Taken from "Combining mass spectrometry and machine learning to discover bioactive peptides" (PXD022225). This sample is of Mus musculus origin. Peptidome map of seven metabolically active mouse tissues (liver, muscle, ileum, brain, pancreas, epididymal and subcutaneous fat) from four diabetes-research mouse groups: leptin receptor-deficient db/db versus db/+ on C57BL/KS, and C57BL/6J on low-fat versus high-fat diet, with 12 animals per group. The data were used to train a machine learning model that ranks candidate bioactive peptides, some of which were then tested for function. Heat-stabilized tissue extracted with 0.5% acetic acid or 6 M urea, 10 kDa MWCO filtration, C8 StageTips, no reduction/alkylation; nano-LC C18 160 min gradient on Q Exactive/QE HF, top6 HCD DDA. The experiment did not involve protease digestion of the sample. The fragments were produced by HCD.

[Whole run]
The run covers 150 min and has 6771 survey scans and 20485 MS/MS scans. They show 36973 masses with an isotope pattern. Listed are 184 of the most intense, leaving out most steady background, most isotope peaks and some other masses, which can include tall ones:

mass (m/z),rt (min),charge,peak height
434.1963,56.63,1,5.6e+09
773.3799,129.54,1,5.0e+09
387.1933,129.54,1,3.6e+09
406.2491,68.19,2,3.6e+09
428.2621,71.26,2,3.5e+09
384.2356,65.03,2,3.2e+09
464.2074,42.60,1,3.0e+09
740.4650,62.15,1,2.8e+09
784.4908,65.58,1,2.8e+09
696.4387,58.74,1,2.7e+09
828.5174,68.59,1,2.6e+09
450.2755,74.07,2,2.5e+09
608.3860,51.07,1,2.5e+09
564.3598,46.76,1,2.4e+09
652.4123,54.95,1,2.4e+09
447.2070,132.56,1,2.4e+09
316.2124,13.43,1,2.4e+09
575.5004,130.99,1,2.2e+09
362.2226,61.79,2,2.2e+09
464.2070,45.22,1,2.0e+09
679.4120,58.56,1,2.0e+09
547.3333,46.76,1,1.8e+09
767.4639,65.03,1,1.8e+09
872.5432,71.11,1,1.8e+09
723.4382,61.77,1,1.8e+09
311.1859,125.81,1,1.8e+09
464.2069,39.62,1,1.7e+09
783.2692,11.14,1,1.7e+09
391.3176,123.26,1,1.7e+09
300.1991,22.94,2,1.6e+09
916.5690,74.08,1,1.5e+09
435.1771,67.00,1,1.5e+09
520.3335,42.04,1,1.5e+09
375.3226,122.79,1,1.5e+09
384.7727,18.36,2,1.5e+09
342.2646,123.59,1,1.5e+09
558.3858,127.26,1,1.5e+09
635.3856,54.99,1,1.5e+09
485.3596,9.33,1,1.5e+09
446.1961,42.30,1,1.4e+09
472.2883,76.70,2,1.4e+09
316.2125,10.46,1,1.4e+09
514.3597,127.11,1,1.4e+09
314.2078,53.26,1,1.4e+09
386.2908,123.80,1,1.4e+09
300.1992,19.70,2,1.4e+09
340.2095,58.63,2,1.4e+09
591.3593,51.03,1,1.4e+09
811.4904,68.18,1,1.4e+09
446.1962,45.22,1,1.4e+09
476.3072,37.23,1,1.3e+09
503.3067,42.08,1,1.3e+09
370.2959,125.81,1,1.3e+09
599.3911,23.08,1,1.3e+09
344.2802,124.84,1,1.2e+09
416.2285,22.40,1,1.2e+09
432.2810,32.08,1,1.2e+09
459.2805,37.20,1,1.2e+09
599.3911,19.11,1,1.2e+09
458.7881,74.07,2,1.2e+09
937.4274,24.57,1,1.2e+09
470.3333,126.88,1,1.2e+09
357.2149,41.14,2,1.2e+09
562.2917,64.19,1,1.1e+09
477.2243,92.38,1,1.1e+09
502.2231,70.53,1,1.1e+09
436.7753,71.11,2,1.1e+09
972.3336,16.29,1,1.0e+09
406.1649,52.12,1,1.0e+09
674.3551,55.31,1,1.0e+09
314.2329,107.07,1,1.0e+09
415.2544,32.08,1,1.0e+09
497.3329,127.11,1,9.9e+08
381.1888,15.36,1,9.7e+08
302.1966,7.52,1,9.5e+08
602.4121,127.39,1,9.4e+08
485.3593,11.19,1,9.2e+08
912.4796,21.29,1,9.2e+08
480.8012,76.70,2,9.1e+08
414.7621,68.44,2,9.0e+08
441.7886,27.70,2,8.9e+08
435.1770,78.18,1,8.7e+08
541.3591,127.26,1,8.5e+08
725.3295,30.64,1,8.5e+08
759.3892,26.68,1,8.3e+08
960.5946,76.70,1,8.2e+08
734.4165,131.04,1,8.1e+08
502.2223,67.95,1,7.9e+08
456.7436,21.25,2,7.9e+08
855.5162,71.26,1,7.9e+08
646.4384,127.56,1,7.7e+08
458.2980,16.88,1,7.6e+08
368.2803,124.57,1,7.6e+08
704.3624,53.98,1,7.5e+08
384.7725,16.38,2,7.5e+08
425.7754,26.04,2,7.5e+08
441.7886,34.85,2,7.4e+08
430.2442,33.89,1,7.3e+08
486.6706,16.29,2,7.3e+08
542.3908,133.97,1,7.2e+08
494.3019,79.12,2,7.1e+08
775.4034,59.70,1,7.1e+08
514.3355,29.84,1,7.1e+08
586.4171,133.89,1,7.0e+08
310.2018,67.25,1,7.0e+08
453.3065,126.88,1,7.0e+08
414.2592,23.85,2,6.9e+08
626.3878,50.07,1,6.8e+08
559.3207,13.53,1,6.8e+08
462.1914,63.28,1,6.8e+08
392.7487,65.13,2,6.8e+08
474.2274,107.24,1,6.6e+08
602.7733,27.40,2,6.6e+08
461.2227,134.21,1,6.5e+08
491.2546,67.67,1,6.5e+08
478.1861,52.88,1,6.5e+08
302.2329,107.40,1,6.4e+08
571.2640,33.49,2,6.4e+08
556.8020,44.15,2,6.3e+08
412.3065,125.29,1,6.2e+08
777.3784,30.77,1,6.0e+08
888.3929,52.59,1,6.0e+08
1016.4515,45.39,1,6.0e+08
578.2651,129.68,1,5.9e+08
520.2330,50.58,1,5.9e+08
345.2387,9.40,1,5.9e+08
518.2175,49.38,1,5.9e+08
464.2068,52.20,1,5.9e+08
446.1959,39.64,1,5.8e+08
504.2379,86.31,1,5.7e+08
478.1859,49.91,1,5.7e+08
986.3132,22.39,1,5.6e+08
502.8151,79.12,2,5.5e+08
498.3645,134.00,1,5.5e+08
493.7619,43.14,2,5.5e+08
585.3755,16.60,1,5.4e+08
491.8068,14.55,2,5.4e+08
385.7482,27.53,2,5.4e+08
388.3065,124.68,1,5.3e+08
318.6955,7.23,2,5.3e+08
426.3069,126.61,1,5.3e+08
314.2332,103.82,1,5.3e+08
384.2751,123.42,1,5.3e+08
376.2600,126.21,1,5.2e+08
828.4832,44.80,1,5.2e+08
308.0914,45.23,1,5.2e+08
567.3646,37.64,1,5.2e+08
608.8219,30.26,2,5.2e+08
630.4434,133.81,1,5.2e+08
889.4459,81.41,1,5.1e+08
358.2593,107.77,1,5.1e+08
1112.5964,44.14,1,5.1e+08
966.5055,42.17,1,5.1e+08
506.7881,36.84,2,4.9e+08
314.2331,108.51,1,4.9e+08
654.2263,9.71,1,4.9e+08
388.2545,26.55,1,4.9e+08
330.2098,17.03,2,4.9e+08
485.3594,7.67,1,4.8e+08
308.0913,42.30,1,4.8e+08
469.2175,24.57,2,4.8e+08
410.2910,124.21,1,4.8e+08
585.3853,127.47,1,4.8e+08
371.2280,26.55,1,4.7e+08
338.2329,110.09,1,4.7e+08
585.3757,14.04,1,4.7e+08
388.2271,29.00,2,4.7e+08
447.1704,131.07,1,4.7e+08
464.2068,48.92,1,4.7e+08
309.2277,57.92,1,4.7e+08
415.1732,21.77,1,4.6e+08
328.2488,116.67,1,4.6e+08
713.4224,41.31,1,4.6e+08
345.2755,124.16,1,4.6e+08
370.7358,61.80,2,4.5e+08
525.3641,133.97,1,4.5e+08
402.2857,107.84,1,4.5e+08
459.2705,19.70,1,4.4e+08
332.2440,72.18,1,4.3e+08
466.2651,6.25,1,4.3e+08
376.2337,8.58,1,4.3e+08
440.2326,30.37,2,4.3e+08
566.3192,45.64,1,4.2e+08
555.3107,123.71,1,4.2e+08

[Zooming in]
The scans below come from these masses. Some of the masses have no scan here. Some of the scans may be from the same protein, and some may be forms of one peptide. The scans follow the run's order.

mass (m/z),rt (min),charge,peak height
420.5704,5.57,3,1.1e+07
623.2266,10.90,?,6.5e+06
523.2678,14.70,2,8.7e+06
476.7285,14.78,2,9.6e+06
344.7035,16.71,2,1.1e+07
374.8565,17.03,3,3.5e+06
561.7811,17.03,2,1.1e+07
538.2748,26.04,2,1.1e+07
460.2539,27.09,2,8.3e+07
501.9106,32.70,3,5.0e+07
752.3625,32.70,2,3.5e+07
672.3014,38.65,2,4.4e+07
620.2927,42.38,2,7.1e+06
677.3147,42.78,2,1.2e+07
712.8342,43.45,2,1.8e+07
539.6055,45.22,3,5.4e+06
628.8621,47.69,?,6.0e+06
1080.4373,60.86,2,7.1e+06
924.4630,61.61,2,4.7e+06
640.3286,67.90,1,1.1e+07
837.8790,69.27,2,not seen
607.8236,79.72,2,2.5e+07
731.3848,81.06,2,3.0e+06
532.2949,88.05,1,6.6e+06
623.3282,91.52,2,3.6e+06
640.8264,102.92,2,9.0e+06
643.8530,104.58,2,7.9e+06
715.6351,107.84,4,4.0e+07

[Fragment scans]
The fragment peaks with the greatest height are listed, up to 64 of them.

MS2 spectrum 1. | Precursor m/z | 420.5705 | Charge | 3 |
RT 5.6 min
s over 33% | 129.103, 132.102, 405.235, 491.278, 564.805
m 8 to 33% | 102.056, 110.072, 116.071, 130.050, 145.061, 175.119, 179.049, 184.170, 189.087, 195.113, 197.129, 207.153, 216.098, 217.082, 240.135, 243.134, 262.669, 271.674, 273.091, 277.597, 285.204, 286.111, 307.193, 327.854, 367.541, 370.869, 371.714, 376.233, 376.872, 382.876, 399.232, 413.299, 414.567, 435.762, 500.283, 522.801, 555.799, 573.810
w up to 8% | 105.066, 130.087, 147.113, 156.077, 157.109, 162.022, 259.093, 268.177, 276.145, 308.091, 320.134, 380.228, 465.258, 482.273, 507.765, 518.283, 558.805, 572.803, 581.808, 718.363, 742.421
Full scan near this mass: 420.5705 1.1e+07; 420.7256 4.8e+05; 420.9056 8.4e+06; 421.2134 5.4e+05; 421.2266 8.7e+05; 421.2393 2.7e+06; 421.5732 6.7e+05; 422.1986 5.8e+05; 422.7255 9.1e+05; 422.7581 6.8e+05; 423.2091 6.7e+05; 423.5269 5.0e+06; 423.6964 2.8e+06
Best hit: RKKEAEKEEL (near certain)
Source protein: Endoplasmic reticulum resident protein 29 (Erp29, P57759)
Ion assignments:
| m/z | ion |
|---|---|
| 102.056 | Imm-E |
| 132.102 | y(1) |
| 207.153 | b(3)++ |
| 243.134 | y(2)-H2O |
| 262.669 | b(4)-H2O++ |
| 268.177 | b(2)-NH3 |
| 271.674 | b(4)++ |
| 285.204 | b(2) |
| 307.193 | b(5)++ |
| 371.714 | b(6)++ |
| 413.299 | b(3) |
| 414.567 | precursor-H2O+++ |
| 435.762 | b(7)++ |
| 491.278 | b(8)-H2O++ |
| 500.283 | b(8)++ |
| 518.283 | y(4) |
| 555.799 | b(9)-H2O++ |
| 564.805 | b(9)++ |
| 718.363 | y(6) |
| 742.421 | b(6) |

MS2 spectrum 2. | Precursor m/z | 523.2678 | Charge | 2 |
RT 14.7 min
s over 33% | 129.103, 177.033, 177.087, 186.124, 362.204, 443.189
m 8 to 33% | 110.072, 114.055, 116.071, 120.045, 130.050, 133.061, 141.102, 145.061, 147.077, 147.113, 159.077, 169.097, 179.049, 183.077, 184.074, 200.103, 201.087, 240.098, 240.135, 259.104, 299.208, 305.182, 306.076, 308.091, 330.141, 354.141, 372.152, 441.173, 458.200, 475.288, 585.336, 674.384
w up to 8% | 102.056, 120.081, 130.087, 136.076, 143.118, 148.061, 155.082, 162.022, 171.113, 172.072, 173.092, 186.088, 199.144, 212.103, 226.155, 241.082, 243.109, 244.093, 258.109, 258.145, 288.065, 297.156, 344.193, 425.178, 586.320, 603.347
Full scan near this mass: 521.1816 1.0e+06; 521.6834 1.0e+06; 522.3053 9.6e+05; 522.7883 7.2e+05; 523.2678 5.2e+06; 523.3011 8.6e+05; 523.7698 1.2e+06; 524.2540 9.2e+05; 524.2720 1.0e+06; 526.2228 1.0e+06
Best hit: [Acetyl]-ASGNAQIGKSA (near certain)
Source protein: Peroxiredoxin-2 (Prdx2, Q61171)
Ion assignments:
| m/z | ion |
|---|---|
| 114.055 | b(1) |
| 159.077 | y(2)-H2O |
| 173.092 | a(2) |
| 177.087 | y(2) |
| 183.077 | b(2)-H2O |
| 201.087 | b(2) |
| 240.098 | b(3)-H2O |
| 243.109 | internal GNA |
| 258.109 | b(3) |
| 259.104 | internal SGN |
| 299.208 | internal IGK |
| 305.182 | y(3) |
| 330.141 | internal SGNA |
| 344.193 | y(4)-H2O |
| 354.141 | b(4)-H2O |
| 362.204 | y(4) |
| 372.152 | b(4) |
| 425.178 | b(5)-H2O |
| 443.189 | b(5) |
| 475.288 | y(5) |
| 585.336 | y(6)-H2O |
| 586.320 | y(6)-NH3 |
| 603.347 | y(6) |
| 674.384 | y(7) |

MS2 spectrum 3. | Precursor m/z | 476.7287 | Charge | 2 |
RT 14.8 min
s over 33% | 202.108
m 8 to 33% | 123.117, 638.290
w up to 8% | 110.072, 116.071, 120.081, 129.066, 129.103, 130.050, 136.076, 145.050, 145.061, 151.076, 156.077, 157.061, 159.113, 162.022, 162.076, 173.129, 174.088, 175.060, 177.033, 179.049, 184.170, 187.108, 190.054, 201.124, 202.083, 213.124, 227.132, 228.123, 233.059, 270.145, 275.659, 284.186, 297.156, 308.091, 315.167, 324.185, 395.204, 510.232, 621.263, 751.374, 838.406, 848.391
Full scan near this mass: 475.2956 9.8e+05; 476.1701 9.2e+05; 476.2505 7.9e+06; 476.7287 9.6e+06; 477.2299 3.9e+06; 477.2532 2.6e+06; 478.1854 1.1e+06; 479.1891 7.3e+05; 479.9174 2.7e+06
Best hit: NSLQDRYG (near certain)
Source protein: ADP-ribosylation factor GTPase-activating protein 2 (Arfgap2, Q99K28)
Ion assignments:
| m/z | ion |
|---|---|
| 136.076 | Imm-Y |
| 174.088 | a(2) |
| 202.083 | b(2) |
| 297.156 | b(3)-H2O |
| 315.167 | b(3) |
| 395.204 | y(3) |
| 510.232 | y(4) |
| 621.263 | y(5)-NH3 |
| 638.290 | y(5) |
| 751.374 | y(6) |
| 838.406 | y(7) |

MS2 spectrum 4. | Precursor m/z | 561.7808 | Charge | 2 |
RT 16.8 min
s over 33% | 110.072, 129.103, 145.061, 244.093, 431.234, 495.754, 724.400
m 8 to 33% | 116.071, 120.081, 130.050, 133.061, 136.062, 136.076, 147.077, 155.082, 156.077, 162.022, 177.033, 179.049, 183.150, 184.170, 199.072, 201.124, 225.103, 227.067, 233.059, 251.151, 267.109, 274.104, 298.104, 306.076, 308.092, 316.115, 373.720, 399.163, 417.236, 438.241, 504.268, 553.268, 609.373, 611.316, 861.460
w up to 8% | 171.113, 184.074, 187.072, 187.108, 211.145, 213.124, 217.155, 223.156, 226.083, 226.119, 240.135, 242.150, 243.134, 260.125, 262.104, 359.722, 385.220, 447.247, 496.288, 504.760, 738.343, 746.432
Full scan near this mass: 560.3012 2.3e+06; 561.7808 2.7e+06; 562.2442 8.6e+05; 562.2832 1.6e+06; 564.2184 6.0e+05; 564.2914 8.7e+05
Best hit: DIRPEIHEN (near certain)
Source protein: V-type proton ATPase subunit G 1 (Atp6v1g1, Q9CR51)
Ion assignments:
| m/z | ion |
|---|---|
| 110.072 | Imm-H |
| 133.061 | y(1) |
| 201.124 | a(2) |
| 244.093 | y(2)-H2O |
| 262.104 | y(2) |
| 385.220 | b(3) |
| 399.163 | y(3) |
| 431.234 | b(7)++ |
| 495.754 | b(8)++ |
| 496.288 | internal IRPE |
| 504.268 | y(8)++ |
| 553.268 | precursor-NH3++ |
| 611.316 | b(5) |
| 724.400 | b(6) |
| 738.343 | y(6) |
| 861.460 | b(7) |

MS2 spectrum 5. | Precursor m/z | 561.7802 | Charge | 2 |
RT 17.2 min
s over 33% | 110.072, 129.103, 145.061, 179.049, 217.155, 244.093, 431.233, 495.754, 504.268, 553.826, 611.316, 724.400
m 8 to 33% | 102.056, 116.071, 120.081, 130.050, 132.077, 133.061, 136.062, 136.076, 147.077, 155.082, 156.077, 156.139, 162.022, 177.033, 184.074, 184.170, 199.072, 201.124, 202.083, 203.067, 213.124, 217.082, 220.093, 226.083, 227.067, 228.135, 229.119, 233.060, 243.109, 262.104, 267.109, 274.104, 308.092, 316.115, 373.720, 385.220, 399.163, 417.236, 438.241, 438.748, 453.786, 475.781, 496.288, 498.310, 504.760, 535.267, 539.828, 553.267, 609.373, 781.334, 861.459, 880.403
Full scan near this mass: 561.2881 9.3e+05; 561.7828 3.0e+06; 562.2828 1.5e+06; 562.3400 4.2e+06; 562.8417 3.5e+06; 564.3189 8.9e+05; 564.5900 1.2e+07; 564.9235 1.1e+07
The same precursor as scan 4 and at about the same time. Shared peaks include that scan's b(6), b(7), b(7)++, b(8)++, y(1), y(2), y(3) and y(8)++.
Best hit: DIRPEIHEN (near certain)
Source protein: V-type proton ATPase subunit G 1 (Atp6v1g1, Q9CR51)
Ion assignments:
| m/z | ion |
|---|---|
| 102.056 | Imm-E |
| 110.072 | Imm-H |
| 133.061 | y(1) |
| 201.124 | a(2) |
| 229.119 | b(2) |
| 244.093 | y(2)-H2O |
| 262.104 | y(2) |
| 385.220 | b(3) |
| 399.163 | y(3) |
| 431.233 | b(7)++ |
| 495.754 | b(8)++ |
| 496.288 | internal IRPE |
| 504.268 | y(8)++ |
| 553.267 | precursor-NH3++ |
| 611.316 | b(5) |
| 724.400 | b(6) |
| 861.459 | b(7) |

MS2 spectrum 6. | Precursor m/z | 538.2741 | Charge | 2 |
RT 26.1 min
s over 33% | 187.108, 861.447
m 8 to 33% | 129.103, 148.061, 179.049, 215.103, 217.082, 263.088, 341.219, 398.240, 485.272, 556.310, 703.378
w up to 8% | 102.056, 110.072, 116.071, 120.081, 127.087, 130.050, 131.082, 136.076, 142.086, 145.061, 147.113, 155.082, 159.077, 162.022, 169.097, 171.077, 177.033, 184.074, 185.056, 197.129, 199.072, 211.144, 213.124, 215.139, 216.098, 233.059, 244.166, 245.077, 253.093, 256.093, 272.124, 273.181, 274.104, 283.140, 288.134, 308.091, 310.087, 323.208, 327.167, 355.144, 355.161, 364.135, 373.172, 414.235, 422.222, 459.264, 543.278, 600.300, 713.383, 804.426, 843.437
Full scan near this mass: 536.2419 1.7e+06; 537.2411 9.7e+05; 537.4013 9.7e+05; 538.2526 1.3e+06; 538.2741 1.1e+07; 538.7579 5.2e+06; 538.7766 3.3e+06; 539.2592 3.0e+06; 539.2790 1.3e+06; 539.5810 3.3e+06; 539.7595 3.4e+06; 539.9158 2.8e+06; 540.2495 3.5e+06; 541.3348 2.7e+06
Best hit: DVGTFASGPPK (near certain)
Source protein: ADP-ribosylation factor GTPase-activating protein 2 (Arfgap2, Q99K28)
Ion assignments:
| m/z | ion |
|---|---|
| 120.081 | Imm-F |
| 127.087 | internal GP-CO |
| 129.103 | y(1)-H2O |
| 131.082 | internal GT-CO |
| 145.061 | internal SG |
| 147.113 | y(1) |
| 155.082 | internal GP |
| 159.077 | internal GT |
| 187.108 | a(2) |
| 215.103 | b(2) |
| 216.098 | internal ASG |
| 244.166 | y(2) |
| 272.124 | b(3) |
| 323.208 | y(3)-H2O |
| 341.219 | y(3) |
| 355.161 | b(4)-H2O |
| 373.172 | b(4) |
| 398.240 | y(4) |
| 422.222 | y(9)-H2O++ |
| 485.272 | y(5) |
| 556.310 | y(6) |
| 703.378 | y(7) |
| 804.426 | y(8) |
| 843.437 | y(9)-H2O |
| 861.447 | y(9) |

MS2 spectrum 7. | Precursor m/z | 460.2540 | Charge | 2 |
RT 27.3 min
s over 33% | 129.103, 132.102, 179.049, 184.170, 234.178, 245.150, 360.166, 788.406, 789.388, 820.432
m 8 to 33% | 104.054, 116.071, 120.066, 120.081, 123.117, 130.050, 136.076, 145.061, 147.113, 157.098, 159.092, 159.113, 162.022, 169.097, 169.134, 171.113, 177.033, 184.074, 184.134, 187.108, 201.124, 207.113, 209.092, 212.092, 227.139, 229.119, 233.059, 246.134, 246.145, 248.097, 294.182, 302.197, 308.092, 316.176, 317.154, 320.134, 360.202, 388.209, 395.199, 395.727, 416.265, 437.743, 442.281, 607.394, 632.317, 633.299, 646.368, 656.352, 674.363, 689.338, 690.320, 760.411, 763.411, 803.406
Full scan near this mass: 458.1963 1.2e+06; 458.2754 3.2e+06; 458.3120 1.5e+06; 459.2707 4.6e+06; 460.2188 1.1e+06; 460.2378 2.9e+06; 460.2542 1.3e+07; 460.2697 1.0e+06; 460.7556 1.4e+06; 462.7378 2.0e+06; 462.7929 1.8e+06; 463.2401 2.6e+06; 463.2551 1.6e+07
Best hit: no confident match

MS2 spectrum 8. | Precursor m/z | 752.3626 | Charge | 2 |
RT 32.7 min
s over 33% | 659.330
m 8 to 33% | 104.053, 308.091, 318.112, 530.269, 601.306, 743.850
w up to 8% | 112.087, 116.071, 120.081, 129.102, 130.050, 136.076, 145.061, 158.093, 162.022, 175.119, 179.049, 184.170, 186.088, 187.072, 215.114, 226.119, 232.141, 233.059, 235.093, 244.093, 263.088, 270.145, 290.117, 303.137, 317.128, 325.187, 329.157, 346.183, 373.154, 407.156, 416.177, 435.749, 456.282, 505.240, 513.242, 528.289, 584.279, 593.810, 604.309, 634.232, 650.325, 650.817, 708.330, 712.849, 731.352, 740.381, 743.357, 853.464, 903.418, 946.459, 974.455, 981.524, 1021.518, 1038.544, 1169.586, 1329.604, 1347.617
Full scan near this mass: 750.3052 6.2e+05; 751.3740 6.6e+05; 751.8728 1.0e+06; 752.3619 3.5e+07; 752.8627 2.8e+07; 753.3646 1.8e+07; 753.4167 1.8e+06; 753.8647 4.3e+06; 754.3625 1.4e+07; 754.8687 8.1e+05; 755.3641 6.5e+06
Best hit: ADMMGQLRAPSNGR (near certain)
Source protein: Tetratricopeptide repeat protein 36 (Ttc36, Q8VBW8)
Ion assignments:
| m/z | ion |
|---|---|
| 104.053 | Imm-M |
| 112.087 | Imm-R-NH3 |
| 158.093 | y(1)-NH3 |
| 175.119 | y(1) |
| 186.088 | internal GQ |
| 187.072 | b(2) |
| 215.114 | y(2)-NH3 |
| 232.141 | y(2) |
| 235.093 | internal MM-CO |
| 263.088 | internal MM |
| 290.117 | a(3) |
| 317.128 | internal MGQ |
| 318.112 | b(3) |
| 329.157 | y(3)-NH3 |
| 346.183 | y(3) |
| 435.749 | y(8)++ |
| 513.242 | y(5)-NH3 |
| 528.289 | y(10)++ |
| 530.269 | y(5) |
| 584.279 | y(6)-NH3 |
| 593.810 | y(11)++ |
| 601.306 | y(6) |
| 634.232 | b(6) |
| 650.325 | y(12)-H2O++ |
| 650.817 | y(12)-NH3++ |
| 659.330 | y(12)++ |
| 708.330 | y(13)-NH3++ |
| 740.381 | y(7)-NH3 |
| 743.357 | precursor-H2O++ |
| 743.850 | precursor-NH3++ |
| 853.464 | y(8)-NH3 |
| 903.418 | b(8) |
| 946.459 | a(9) |
| 974.455 | b(9) |
| 981.524 | y(9)-NH3 |
| 1038.544 | y(10)-NH3 |
| 1169.586 | y(11)-NH3 |
| 1329.604 | b(13) |

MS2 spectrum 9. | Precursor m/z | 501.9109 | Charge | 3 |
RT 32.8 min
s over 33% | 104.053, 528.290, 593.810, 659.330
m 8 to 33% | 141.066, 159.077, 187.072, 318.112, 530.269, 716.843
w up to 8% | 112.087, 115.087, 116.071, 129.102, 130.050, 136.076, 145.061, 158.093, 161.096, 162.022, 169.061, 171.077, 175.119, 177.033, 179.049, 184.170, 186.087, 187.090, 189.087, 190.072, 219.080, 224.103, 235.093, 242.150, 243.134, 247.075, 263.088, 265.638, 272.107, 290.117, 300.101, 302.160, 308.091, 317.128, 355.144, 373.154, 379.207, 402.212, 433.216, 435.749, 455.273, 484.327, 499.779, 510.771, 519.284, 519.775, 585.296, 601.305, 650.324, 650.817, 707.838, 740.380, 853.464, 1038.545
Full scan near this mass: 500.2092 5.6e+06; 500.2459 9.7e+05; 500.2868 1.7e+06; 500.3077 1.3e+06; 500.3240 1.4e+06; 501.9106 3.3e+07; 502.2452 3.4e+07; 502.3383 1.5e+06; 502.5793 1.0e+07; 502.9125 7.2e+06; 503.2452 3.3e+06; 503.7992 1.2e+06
Same neutral mass as scan 8, in a different charge state and at about the same time. Shared peaks include that scan's b(3), y(1), y(5), y(6), y(8)++, y(10)++, y(11)++ and y(12)++.
Best hit: ADMMGQLRAPSNGR (near certain)
Source protein: Tetratricopeptide repeat protein 36 (Ttc36, Q8VBW8)
Ion assignments:
| m/z | ion |
|---|---|
| 104.053 | Imm-M |
| 112.087 | Imm-R-NH3 |
| 158.093 | y(1)-NH3 |
| 159.077 | a(2) |
| 169.061 | b(2)-H2O |
| 175.119 | y(1) |
| 186.087 | internal GQ |
| 187.072 | b(2) |
| 219.080 | internal DM-CO |
| 235.093 | internal MM-CO |
| 242.150 | internal QL |
| 247.075 | internal DM |
| 263.088 | internal MM |
| 265.638 | y(5)++ |
| 290.117 | a(3) |
| 300.101 | b(3)-H2O |
| 317.128 | internal MGQ |
| 318.112 | b(3) |
| 379.207 | y(7)++ |
| 433.216 | y(4) |
| 435.749 | y(8)++ |
| 455.273 | internal GQLR |
| 499.779 | y(9)++ |
| 519.284 | y(10)-H2O++ |
| 519.775 | y(10)-NH3++ |
| 528.290 | y(10)++ |
| 530.269 | y(5) |
| 585.296 | y(11)-NH3++ |
| 593.810 | y(11)++ |
| 601.305 | y(6) |
| 650.324 | y(12)-H2O++ |
| 650.817 | y(12)-NH3++ |
| 659.330 | y(12)++ |
| 707.838 | y(13)-H2O++ |
| 716.843 | y(13)++ |
| 740.380 | y(7)-NH3 |
| 853.464 | y(8)-NH3 |
| 1038.545 | y(10)-NH3 |

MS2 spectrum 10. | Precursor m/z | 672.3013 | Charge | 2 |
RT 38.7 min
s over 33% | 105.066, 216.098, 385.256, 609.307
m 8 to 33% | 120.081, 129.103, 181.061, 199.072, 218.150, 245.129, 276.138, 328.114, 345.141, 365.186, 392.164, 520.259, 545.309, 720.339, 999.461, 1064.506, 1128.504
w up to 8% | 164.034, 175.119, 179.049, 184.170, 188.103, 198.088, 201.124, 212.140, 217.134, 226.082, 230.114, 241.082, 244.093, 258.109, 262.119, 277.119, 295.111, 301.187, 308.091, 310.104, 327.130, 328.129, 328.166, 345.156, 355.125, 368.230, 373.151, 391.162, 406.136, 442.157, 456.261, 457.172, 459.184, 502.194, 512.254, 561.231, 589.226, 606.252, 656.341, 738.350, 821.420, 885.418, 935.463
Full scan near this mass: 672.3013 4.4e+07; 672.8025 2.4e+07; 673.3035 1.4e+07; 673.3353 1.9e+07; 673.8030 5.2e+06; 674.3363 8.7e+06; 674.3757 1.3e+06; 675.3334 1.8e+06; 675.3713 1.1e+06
Best hit: SQENFEPFM[Oxidation]KA (very likely)
Source protein: Fatty acid-binding protein, liver (Fabp1, P12710)
Ion assignments:
| m/z | ion |
|---|---|
| 120.081 | Imm-F |
| 188.103 | a(2) |
| 198.088 | b(2)-H2O |
| 199.072 | b(2)-NH3 |
| 201.124 | y(2)-NH3 |
| 216.098 | b(2) |
| 217.134 | internal PF-CO |
| 218.150 | y(2) |
| 226.082 | internal EN-H2O |
| 230.114 | internal QE-CO |
| 244.093 | internal EN |
| 245.129 | internal PF |
| 258.109 | internal QE |
| 262.119 | internal NF |
| 276.138 | internal M[Oxidation]K |
| 277.119 | internal FE |
| 295.111 | internal FM[Oxidation] |
| 301.187 | y(3)-CH4SO |
| 327.130 | b(3)-H2O |
| 328.114 | b(3)-NH3 |
| 345.141 | b(3) |
| 365.186 | y(3) |
| 373.151 | internal ENF-H2O |
| 391.162 | internal ENF |
| 392.164 | internal PFM[Oxidation] |
| 442.157 | b(4)-NH3 |
| 459.184 | b(4) |
| 512.254 | y(4) |
| 520.259 | internal PFM[Oxidation]K |
| 545.309 | y(5)-CH4SO |
| 589.226 | b(5)-NH3 |
| 606.252 | b(5) |
| 609.307 | y(5) |
| 720.339 | y(6)-H2O |
| 738.350 | y(6) |
| 821.420 | y(7)-CH4SO |
| 885.418 | y(7) |
| 935.463 | y(8)-CH4SO |
| 999.461 | y(8) |
| 1064.506 | y(9)-CH4SO |
| 1128.504 | y(9) |

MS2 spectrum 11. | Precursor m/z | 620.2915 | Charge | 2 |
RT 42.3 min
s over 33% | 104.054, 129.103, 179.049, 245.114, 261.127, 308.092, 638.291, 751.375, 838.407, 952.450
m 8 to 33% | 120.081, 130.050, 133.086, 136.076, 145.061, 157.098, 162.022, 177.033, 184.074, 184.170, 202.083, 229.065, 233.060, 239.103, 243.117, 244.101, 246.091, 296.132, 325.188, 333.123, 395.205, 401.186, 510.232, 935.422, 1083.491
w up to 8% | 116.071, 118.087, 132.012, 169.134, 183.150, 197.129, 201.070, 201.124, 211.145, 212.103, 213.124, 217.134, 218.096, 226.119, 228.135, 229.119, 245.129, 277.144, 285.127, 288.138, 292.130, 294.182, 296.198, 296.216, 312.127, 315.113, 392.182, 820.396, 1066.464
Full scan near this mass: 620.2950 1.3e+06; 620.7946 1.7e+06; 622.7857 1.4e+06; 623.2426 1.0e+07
Compared with scan 3, the neutral mass is about 287.13 Da heavier. Shared peaks include that scan's y(3), y(4), y(5), y(6) and y(7).
Best hit: GVMNSLQDRYG (near certain)
Source protein: ADP-ribosylation factor GTPase-activating protein 2 (Arfgap2, Q99K28)
Ion assignments:
| m/z | ion |
|---|---|
| 104.054 | Imm-M |
| 129.103 | a(2) |
| 136.076 | Imm-Y |
| 157.098 | b(2) |
| 184.074 | internal NS-H2O |
| 201.124 | internal SL |
| 202.083 | internal NS |
| 218.096 | internal MN-CO |
| 239.103 | y(2) |
| 246.091 | internal MN |
| 288.138 | b(3) |
| 315.113 | internal MNS-H2O |
| 333.123 | internal MNS |
| 395.205 | y(3) |
| 510.232 | y(4) |
| 638.291 | y(5) |
| 751.375 | y(6) |
| 820.396 | y(7)-H2O |
| 838.407 | y(7) |
| 935.422 | y(8)-NH3 |
| 952.450 | y(8) |
| 1066.464 | y(9)-NH3 |
| 1083.491 | y(9) |

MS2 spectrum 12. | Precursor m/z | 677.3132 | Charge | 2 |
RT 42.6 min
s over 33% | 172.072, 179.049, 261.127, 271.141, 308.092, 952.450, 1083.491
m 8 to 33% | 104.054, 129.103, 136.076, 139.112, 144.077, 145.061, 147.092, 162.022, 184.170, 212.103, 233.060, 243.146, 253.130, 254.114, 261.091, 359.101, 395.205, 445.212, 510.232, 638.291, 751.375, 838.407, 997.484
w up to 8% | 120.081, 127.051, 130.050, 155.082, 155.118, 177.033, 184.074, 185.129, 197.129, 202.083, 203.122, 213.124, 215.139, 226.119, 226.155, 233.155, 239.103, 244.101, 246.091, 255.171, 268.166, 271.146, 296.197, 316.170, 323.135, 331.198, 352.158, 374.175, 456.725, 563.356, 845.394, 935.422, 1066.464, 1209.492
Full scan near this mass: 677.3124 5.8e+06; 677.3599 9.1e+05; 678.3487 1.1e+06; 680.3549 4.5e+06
Compared with scan 11, the neutral mass is about 114.04 Da heavier. Recurring here: scan 11's y(2), y(3), y(4), y(5), y(6), y(7), y(8) and y(9). Moved by the same mass: that scan's b(2) to 271.141 (b(3) here).
Best hit: NGVMNSLQDRYG (near certain)
Source protein: ADP-ribosylation factor GTPase-activating protein 2 (Arfgap2, Q99K28)
Ion assignments:
| m/z | ion |
|---|---|
| 104.054 | Imm-M |
| 136.076 | Imm-Y |
| 144.077 | a(2) |
| 172.072 | b(2) |
| 184.074 | internal NS-H2O |
| 202.083 | internal NS |
| 239.103 | y(2) |
| 243.146 | a(3) |
| 246.091 | internal MN |
| 253.130 | b(3)-H2O |
| 254.114 | b(3)-NH3 |
| 271.141 | b(3) |
| 395.205 | y(3) |
| 510.232 | y(4) |
| 638.291 | y(5) |
| 751.375 | y(6) |
| 838.407 | y(7) |
| 935.422 | y(8)-NH3 |
| 952.450 | y(8) |
| 1066.464 | y(9)-NH3 |
| 1083.491 | y(9) |

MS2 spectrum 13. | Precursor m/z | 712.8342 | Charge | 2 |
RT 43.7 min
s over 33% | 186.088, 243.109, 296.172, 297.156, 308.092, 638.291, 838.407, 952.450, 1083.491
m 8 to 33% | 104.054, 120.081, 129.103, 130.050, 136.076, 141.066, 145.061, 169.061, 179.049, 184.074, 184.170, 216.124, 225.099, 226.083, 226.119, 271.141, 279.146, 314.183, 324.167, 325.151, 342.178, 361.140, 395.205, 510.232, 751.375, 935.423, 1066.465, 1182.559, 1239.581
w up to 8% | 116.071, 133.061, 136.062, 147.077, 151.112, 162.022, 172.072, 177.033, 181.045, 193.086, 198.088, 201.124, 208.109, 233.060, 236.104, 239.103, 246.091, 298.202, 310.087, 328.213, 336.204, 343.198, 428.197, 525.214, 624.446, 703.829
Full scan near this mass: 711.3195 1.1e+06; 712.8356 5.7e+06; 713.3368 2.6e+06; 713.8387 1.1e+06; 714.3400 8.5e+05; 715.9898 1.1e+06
Against scan 12, the neutral mass is about 71.04 Da heavier. The peaks in common include scan 12's y(2), y(3), y(4), y(5), y(6), y(7), y(8) and y(9). Shifted by that mass: that scan's b(2) to 243.109 (b(3) here), b(3) to 342.178 (b(4) here).
Best hit: ANGVMNSLQDRYG (near certain)
Source protein: ADP-ribosylation factor GTPase-activating protein 2 (Arfgap2, Q99K28)
Ion assignments:
| m/z | ion |
|---|---|
| 104.054 | Imm-M |
| 136.076 | Imm-Y |
| 169.061 | b(2)-NH3 |
| 172.072 | internal NG |
| 186.088 | b(2) |
| 201.124 | internal SL |
| 225.099 | b(3)-H2O |
| 226.083 | b(3)-NH3 |
| 239.103 | y(2) |
| 243.109 | b(3) |
| 246.091 | internal MN |
| 271.141 | internal NGV |
| 314.183 | a(4) |
| 324.167 | b(4)-H2O |
| 325.151 | b(4)-NH3 |
| 342.178 | b(4) |
| 395.205 | y(3) |
| 510.232 | y(4) |
| 638.291 | y(5) |
| 703.829 | precursor-H2O++ |
| 751.375 | y(6) |
| 838.407 | y(7) |
| 935.423 | y(8)-NH3 |
| 952.450 | y(8) |
| 1066.465 | y(9)-NH3 |
| 1083.491 | y(9) |
| 1182.559 | y(10) |
| 1239.581 | y(11) |

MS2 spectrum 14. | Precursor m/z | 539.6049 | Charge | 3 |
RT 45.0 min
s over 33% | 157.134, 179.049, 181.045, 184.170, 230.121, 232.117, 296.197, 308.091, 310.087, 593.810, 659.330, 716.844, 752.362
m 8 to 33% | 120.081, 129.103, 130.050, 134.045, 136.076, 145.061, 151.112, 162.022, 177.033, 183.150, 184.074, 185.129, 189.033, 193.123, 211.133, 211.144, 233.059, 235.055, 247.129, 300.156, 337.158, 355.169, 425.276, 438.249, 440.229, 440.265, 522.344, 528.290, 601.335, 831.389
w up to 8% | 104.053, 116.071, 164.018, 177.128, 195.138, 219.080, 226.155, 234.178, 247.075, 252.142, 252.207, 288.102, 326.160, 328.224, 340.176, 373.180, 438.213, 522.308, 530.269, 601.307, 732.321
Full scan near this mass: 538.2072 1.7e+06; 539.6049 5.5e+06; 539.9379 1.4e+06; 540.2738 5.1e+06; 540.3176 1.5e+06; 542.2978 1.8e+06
Relative to scan 9, the neutral mass is about 113.08 Da heavier. Shared peaks include scan 9's y(5), y(6), y(10)++, y(11)++, y(12)++ and y(13)++. Moved by the same mass: scan 9's b(2) to 300.156 (b(3) here).
Best hit: LADMMGQLRAPSNGR (near certain)
Source protein: Tetratricopeptide repeat protein 36 (Ttc36, Q8VBW8)
Ion assignments:
| m/z | ion |
|---|---|
| 104.053 | Imm-M |
| 157.134 | a(2) |
| 185.129 | b(2) |
| 300.156 | b(3) |
| 528.290 | y(10)++ |
| 530.269 | y(5) |
| 593.810 | y(11)++ |
| 601.307 | y(6) |
| 659.330 | y(12)++ |
| 716.844 | y(13)++ |
| 752.362 | y(14)++ |

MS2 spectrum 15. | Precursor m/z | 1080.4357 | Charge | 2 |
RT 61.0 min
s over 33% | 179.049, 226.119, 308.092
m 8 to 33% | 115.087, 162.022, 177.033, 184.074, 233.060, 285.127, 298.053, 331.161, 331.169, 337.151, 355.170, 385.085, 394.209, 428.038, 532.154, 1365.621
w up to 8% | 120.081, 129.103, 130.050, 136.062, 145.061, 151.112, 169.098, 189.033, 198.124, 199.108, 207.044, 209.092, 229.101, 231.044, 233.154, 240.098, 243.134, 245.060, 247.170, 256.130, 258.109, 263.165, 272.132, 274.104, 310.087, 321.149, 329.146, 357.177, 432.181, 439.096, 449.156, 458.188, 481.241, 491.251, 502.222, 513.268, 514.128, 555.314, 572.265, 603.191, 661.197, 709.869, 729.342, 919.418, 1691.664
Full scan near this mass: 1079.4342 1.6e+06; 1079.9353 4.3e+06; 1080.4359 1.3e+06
Best hit: unidentified

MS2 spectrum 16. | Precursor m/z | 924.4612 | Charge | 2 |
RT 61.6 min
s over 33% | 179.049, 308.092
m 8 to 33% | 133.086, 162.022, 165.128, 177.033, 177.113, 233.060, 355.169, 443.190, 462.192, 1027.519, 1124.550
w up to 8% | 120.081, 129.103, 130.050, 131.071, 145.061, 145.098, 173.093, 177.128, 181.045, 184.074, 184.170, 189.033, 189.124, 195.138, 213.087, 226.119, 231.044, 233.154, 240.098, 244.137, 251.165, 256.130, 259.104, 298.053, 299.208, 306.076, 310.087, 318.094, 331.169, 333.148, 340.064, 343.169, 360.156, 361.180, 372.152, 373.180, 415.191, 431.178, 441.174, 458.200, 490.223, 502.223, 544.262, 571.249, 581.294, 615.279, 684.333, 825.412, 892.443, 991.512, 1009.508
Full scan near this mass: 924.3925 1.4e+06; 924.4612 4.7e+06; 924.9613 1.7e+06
Best hit: [Acetyl]-ASGNAQIGKSAPDFTATAV (very likely)
Source protein: Peroxiredoxin-2 (Prdx2, Q61171)
Ion assignments:
| m/z | ion |
|---|---|
| 120.081 | Imm-F |
| 173.093 | a(2) |
| 189.124 | y(2) |
| 240.098 | b(3)-H2O |
| 372.152 | b(4) |
| 443.190 | b(5) |
| 571.249 | b(6) |
| 684.333 | b(7) |
| 892.443 | y(9) |
| 1009.508 | b(11)-H2O |
| 1027.519 | b(11) |

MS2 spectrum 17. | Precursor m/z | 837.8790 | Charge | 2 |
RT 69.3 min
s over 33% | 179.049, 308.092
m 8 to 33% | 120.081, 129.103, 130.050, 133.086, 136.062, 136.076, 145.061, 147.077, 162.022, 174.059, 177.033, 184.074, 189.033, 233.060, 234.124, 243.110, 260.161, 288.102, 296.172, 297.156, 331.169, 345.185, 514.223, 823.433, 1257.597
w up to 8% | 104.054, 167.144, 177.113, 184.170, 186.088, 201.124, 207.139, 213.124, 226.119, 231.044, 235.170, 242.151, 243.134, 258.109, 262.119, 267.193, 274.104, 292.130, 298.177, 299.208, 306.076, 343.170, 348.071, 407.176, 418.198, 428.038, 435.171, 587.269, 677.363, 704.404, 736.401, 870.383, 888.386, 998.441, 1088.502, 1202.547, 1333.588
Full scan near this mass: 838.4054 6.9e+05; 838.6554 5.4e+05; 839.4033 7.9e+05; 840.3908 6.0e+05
Relative to scan 13, this peptide measures about 250.09 Da heavier. Recurring here: that scan's b(2) and b(3). Moved by the same mass: scan 13's y(5) to 888.386 (y(7) here), y(7) to 1088.502 (y(9) here), y(8) to 1202.547 (y(10) here), y(9) to 1333.588 (y(11) here).
Best hit: ANGVMNSLQDRYGSY (very likely)
Source protein: ADP-ribosylation factor GTPase-activating protein 2 (Arfgap2, Q99K28)
Ion assignments:
| m/z | ion |
|---|---|
| 104.054 | Imm-M |
| 136.076 | Imm-Y |
| 186.088 | b(2) |
| 243.110 | b(3) |
| 870.383 | y(7)-H2O |
| 888.386 | y(7) |
| 1088.502 | y(9) |
| 1202.547 | y(10) |
| 1333.588 | y(11) |

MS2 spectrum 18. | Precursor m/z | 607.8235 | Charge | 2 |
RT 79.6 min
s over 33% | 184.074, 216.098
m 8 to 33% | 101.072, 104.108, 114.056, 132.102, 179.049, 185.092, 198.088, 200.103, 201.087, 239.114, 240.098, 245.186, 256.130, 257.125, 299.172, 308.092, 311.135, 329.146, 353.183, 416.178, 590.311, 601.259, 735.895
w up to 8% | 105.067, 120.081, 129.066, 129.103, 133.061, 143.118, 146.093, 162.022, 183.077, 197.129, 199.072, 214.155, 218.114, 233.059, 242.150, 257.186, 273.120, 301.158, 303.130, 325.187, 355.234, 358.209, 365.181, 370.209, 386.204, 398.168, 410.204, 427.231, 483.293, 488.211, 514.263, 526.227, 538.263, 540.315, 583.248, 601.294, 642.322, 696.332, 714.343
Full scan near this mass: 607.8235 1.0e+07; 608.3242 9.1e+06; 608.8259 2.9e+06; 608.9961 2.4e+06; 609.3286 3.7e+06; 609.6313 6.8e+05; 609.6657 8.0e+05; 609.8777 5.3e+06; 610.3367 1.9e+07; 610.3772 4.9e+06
Best hit: [Acetyl]-ASQSQGIQQLL (near certain)
Source protein: V-type proton ATPase subunit G 1 (Atp6v1g1, Q9CR51)
Ion assignments:
| m/z | ion |
|---|---|
| 101.072 | Imm-Q |
| 114.056 | b(1) |
| 132.102 | y(1) |
| 183.077 | b(2)-H2O |
| 201.087 | b(2) |
| 245.186 | y(2) |
| 273.120 | internal SQG |
| 299.172 | internal QGI |
| 303.130 | internal SQS |
| 311.135 | b(3)-H2O |
| 329.146 | b(3) |
| 355.234 | y(3)-H2O |
| 370.209 | internal IQQ |
| 386.204 | internal SQGI |
| 398.168 | b(4)-H2O |
| 416.178 | b(4) |
| 427.231 | internal QGIQ |
| 483.293 | y(4)-H2O |
| 526.227 | b(5)-H2O |
| 583.248 | b(6)-H2O |
| 601.259 | b(6) |
| 696.332 | b(7)-H2O |
| 714.343 | b(7) |

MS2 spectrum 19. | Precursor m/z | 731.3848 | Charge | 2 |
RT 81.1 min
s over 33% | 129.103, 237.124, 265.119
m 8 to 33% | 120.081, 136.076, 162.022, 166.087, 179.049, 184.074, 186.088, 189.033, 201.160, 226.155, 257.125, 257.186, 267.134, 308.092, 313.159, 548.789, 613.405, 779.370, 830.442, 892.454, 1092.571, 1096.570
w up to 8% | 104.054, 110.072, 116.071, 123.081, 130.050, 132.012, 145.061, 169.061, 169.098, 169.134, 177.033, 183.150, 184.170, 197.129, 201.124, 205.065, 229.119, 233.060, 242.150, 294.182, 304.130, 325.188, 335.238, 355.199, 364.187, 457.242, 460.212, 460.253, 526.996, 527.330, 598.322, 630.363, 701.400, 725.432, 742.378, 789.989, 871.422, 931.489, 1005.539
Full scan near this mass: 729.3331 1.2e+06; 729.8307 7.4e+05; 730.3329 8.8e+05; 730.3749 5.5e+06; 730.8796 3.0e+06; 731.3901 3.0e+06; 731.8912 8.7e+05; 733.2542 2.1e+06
Best hit: GQAISLLPDRASAY (very likely)
Source protein: Tetratricopeptide repeat protein 36 (Ttc36, Q8VBW8)
Ion assignments:
| m/z | ion |
|---|---|
| 136.076 | Imm-Y |
| 169.061 | b(2)-NH3 |
| 186.088 | b(2) |
| 257.125 | b(3) |
| 457.242 | b(5) |
| 779.370 | y(7) |
| 892.454 | y(8) |
| 1005.539 | y(9) |
| 1092.571 | y(10) |

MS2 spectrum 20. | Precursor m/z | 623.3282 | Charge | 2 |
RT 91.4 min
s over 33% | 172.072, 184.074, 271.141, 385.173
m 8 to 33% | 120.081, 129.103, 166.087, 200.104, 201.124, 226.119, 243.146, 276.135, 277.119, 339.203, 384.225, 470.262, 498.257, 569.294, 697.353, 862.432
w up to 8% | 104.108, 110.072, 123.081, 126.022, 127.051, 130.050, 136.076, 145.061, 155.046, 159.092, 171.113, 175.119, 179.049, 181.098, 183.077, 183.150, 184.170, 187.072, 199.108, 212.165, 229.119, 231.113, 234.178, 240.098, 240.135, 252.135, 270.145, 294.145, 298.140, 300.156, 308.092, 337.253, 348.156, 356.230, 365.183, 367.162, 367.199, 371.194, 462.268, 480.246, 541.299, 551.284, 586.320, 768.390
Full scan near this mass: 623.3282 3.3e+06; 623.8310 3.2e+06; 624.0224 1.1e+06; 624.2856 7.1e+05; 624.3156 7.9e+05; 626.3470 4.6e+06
Best hit: GNVLPTADIAQF (near certain)
Source protein: ADP-ribosylation factor GTPase-activating protein 2 (Arfgap2, Q99K28)
Ion assignments:
| m/z | ion |
|---|---|
| 120.081 | Imm-F |
| 155.046 | b(2)-NH3 |
| 166.087 | y(1) |
| 171.113 | internal PT-CO |
| 172.072 | b(2) |
| 181.098 | internal PT-H2O |
| 187.072 | internal AD |
| 199.108 | internal PT |
| 200.104 | internal AQ |
| 201.124 | internal DI-CO |
| 229.119 | internal DI |
| 243.146 | a(3) |
| 252.135 | internal PTA-H2O |
| 270.145 | internal PTA |
| 271.141 | b(3) |
| 276.135 | y(2)-H2O |
| 277.119 | y(2)-NH3 |
| 294.145 | y(2) |
| 300.156 | internal ADI |
| 348.156 | y(3)-NH3 |
| 356.230 | a(4) |
| 365.183 | y(3) |
| 367.199 | b(4)-NH3 |
| 371.194 | internal ADIA |
| 384.225 | b(4) |
| 385.173 | internal PTAD |
| 498.257 | internal PTADI |
| 569.294 | internal PTADIA |
| 768.390 | b(8) |
| 862.432 | y(8) |

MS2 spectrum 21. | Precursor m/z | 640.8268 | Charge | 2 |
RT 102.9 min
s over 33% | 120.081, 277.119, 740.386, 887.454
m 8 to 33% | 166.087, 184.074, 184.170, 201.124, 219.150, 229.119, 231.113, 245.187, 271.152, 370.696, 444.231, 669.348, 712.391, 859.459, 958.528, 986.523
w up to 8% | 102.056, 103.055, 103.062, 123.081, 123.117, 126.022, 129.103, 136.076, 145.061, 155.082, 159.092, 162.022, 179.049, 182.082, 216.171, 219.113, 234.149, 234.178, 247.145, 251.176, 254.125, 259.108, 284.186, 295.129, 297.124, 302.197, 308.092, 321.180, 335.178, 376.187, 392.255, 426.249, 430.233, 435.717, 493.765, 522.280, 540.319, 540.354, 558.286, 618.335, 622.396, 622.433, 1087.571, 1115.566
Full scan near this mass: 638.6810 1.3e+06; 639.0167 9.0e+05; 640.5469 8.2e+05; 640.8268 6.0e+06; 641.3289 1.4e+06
Best hit: RNPPGFAFVEF (near certain)
Source protein: Serine/arginine-rich splicing factor 3 (Srsf3, P84104) (or a close relative)
Ion assignments:
| m/z | ion |
|---|---|
| 102.056 | Imm-E |
| 120.081 | Imm-F |
| 155.082 | internal PG |
| 166.087 | y(1) |
| 201.124 | internal VE-CO |
| 219.113 | internal FA |
| 219.150 | internal FV-CO |
| 229.119 | internal VE |
| 247.145 | internal FV |
| 254.125 | b(2)-NH3 |
| 271.152 | b(2) |
| 277.119 | y(2)-H2O |
| 295.129 | y(2) |
| 335.178 | b(6)++ |
| 370.696 | b(7)++ |
| 376.187 | y(3)-H2O |
| 435.717 | b(8)-NH3++ |
| 444.231 | b(8)++ |
| 493.765 | b(9)++ |
| 522.280 | b(5) |
| 558.286 | b(10)++ |
| 669.348 | b(6) |
| 712.391 | a(7) |
| 740.386 | b(7) |
| 859.459 | a(8) |
| 887.454 | b(8) |
| 958.528 | a(9) |
| 986.523 | b(9) |
| 1087.571 | a(10) |
| 1115.566 | b(10) |

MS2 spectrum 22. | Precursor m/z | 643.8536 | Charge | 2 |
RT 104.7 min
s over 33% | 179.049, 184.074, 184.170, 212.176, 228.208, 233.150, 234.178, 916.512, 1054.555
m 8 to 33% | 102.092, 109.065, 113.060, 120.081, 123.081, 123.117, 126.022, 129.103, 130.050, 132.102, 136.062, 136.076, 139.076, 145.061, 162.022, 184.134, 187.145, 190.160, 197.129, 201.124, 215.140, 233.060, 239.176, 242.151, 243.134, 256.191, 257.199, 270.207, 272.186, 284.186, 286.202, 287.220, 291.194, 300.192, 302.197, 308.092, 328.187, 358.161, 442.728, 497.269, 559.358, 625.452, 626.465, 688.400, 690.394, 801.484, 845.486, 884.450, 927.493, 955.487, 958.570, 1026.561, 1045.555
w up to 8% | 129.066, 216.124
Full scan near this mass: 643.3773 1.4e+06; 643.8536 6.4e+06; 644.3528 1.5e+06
Best hit: GALEDLERAVTL (near certain)
Source protein: Tetratricopeptide repeat protein 36 (Ttc36, Q8VBW8)
Ion assignments:
| m/z | ion |
|---|---|
| 129.066 | b(2) |
| 132.102 | y(1) |
| 215.140 | y(2)-H2O |
| 233.150 | y(2) |
| 242.151 | b(3) |
| 358.161 | internal LED |
| 442.728 | b(8)++ |
| 559.358 | y(5) |
| 688.400 | y(6) |
| 801.484 | y(7) |
| 884.450 | b(8) |
| 916.512 | y(8) |
| 927.493 | a(9) |
| 955.487 | b(9) |
| 1026.561 | a(10) |
| 1045.555 | y(9) |
| 1054.555 | b(10) |

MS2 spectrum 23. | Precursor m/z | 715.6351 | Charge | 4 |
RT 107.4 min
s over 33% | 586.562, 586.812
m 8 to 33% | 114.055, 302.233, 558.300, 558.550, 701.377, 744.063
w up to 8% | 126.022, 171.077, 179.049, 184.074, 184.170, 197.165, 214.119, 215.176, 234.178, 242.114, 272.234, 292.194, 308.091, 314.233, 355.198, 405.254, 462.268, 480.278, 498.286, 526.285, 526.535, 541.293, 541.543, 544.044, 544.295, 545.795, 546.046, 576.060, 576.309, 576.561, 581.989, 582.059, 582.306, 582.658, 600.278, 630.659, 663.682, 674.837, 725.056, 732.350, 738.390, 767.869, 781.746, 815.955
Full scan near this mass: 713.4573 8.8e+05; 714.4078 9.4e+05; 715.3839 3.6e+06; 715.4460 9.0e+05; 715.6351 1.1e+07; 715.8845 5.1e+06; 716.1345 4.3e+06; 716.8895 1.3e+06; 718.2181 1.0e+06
Best hit: no confident match

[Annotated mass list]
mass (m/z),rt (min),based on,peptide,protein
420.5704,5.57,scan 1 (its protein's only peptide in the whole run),RKKEAEKEEL,Erp29 (rests on one peptide)
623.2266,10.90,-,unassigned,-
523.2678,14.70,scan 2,[Acetyl]-ASGNAQIGKSA,Prdx2
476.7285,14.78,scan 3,NSLQDRYG,Arfgap2
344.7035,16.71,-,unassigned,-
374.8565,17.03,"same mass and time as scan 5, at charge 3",DIRPEIHEN,Atp6v1g1
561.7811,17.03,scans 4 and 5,DIRPEIHEN,Atp6v1g1
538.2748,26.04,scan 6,DVGTFASGPPK,Arfgap2
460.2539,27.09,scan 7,unassigned,-
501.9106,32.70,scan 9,ADMMGQLRAPSNGR,Ttc36
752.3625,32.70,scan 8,ADMMGQLRAPSNGR,Ttc36
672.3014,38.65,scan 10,SQENFEPFM[Oxidation]KA,Fabp1
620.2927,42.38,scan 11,GVMNSLQDRYG,Arfgap2
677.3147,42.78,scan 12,NGVMNSLQDRYG,Arfgap2
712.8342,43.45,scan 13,ANGVMNSLQDRYG,Arfgap2
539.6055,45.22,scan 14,LADMMGQLRAPSNGR,Ttc36
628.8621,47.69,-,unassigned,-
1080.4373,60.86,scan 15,unassigned,-
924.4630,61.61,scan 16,[Acetyl]-ASGNAQIGKSAPDFTATAV,Prdx2
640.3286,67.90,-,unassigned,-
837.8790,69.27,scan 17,ANGVMNSLQDRYGSY,Arfgap2
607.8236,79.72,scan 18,[Acetyl]-ASQSQGIQQLL,Atp6v1g1
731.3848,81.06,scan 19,GQAISLLPDRASAY,Ttc36
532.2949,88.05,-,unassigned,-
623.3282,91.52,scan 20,GNVLPTADIAQF,Arfgap2
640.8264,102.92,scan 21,RNPPGFAFVEF,Srsf3 (or a close relative)
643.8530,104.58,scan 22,GALEDLERAVTL,Ttc36
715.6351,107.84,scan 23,unassigned,-

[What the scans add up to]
- Scans 2 and 16: 2 peptides of Peroxiredoxin-2 (Prdx2, Q61171). These scans cover residues 2-20 of its 198 residues.
- Scans 3, 6, 11, 12, 13, 17 and 20: 7 peptides of ADP-ribosylation factor GTPase-activating protein 2 (Arfgap2, Q99K28). These scans cover residues 346-356, 480-491 and 506-520 of its 520 residues.
- Scans 4, 5 and 18: 2 peptides of V-type proton ATPase subunit G 1 (Atp6v1g1, Q9CR51). These scans cover residues 2-12 and 105-113 of its 118 residues.
- Scans 8, 9, 14, 19 and 22: 4 peptides of Tetratricopeptide repeat protein 36 (Ttc36, Q8VBW8). These scans cover residues 72-85, 100-111 and 172-186 of its 186 residues.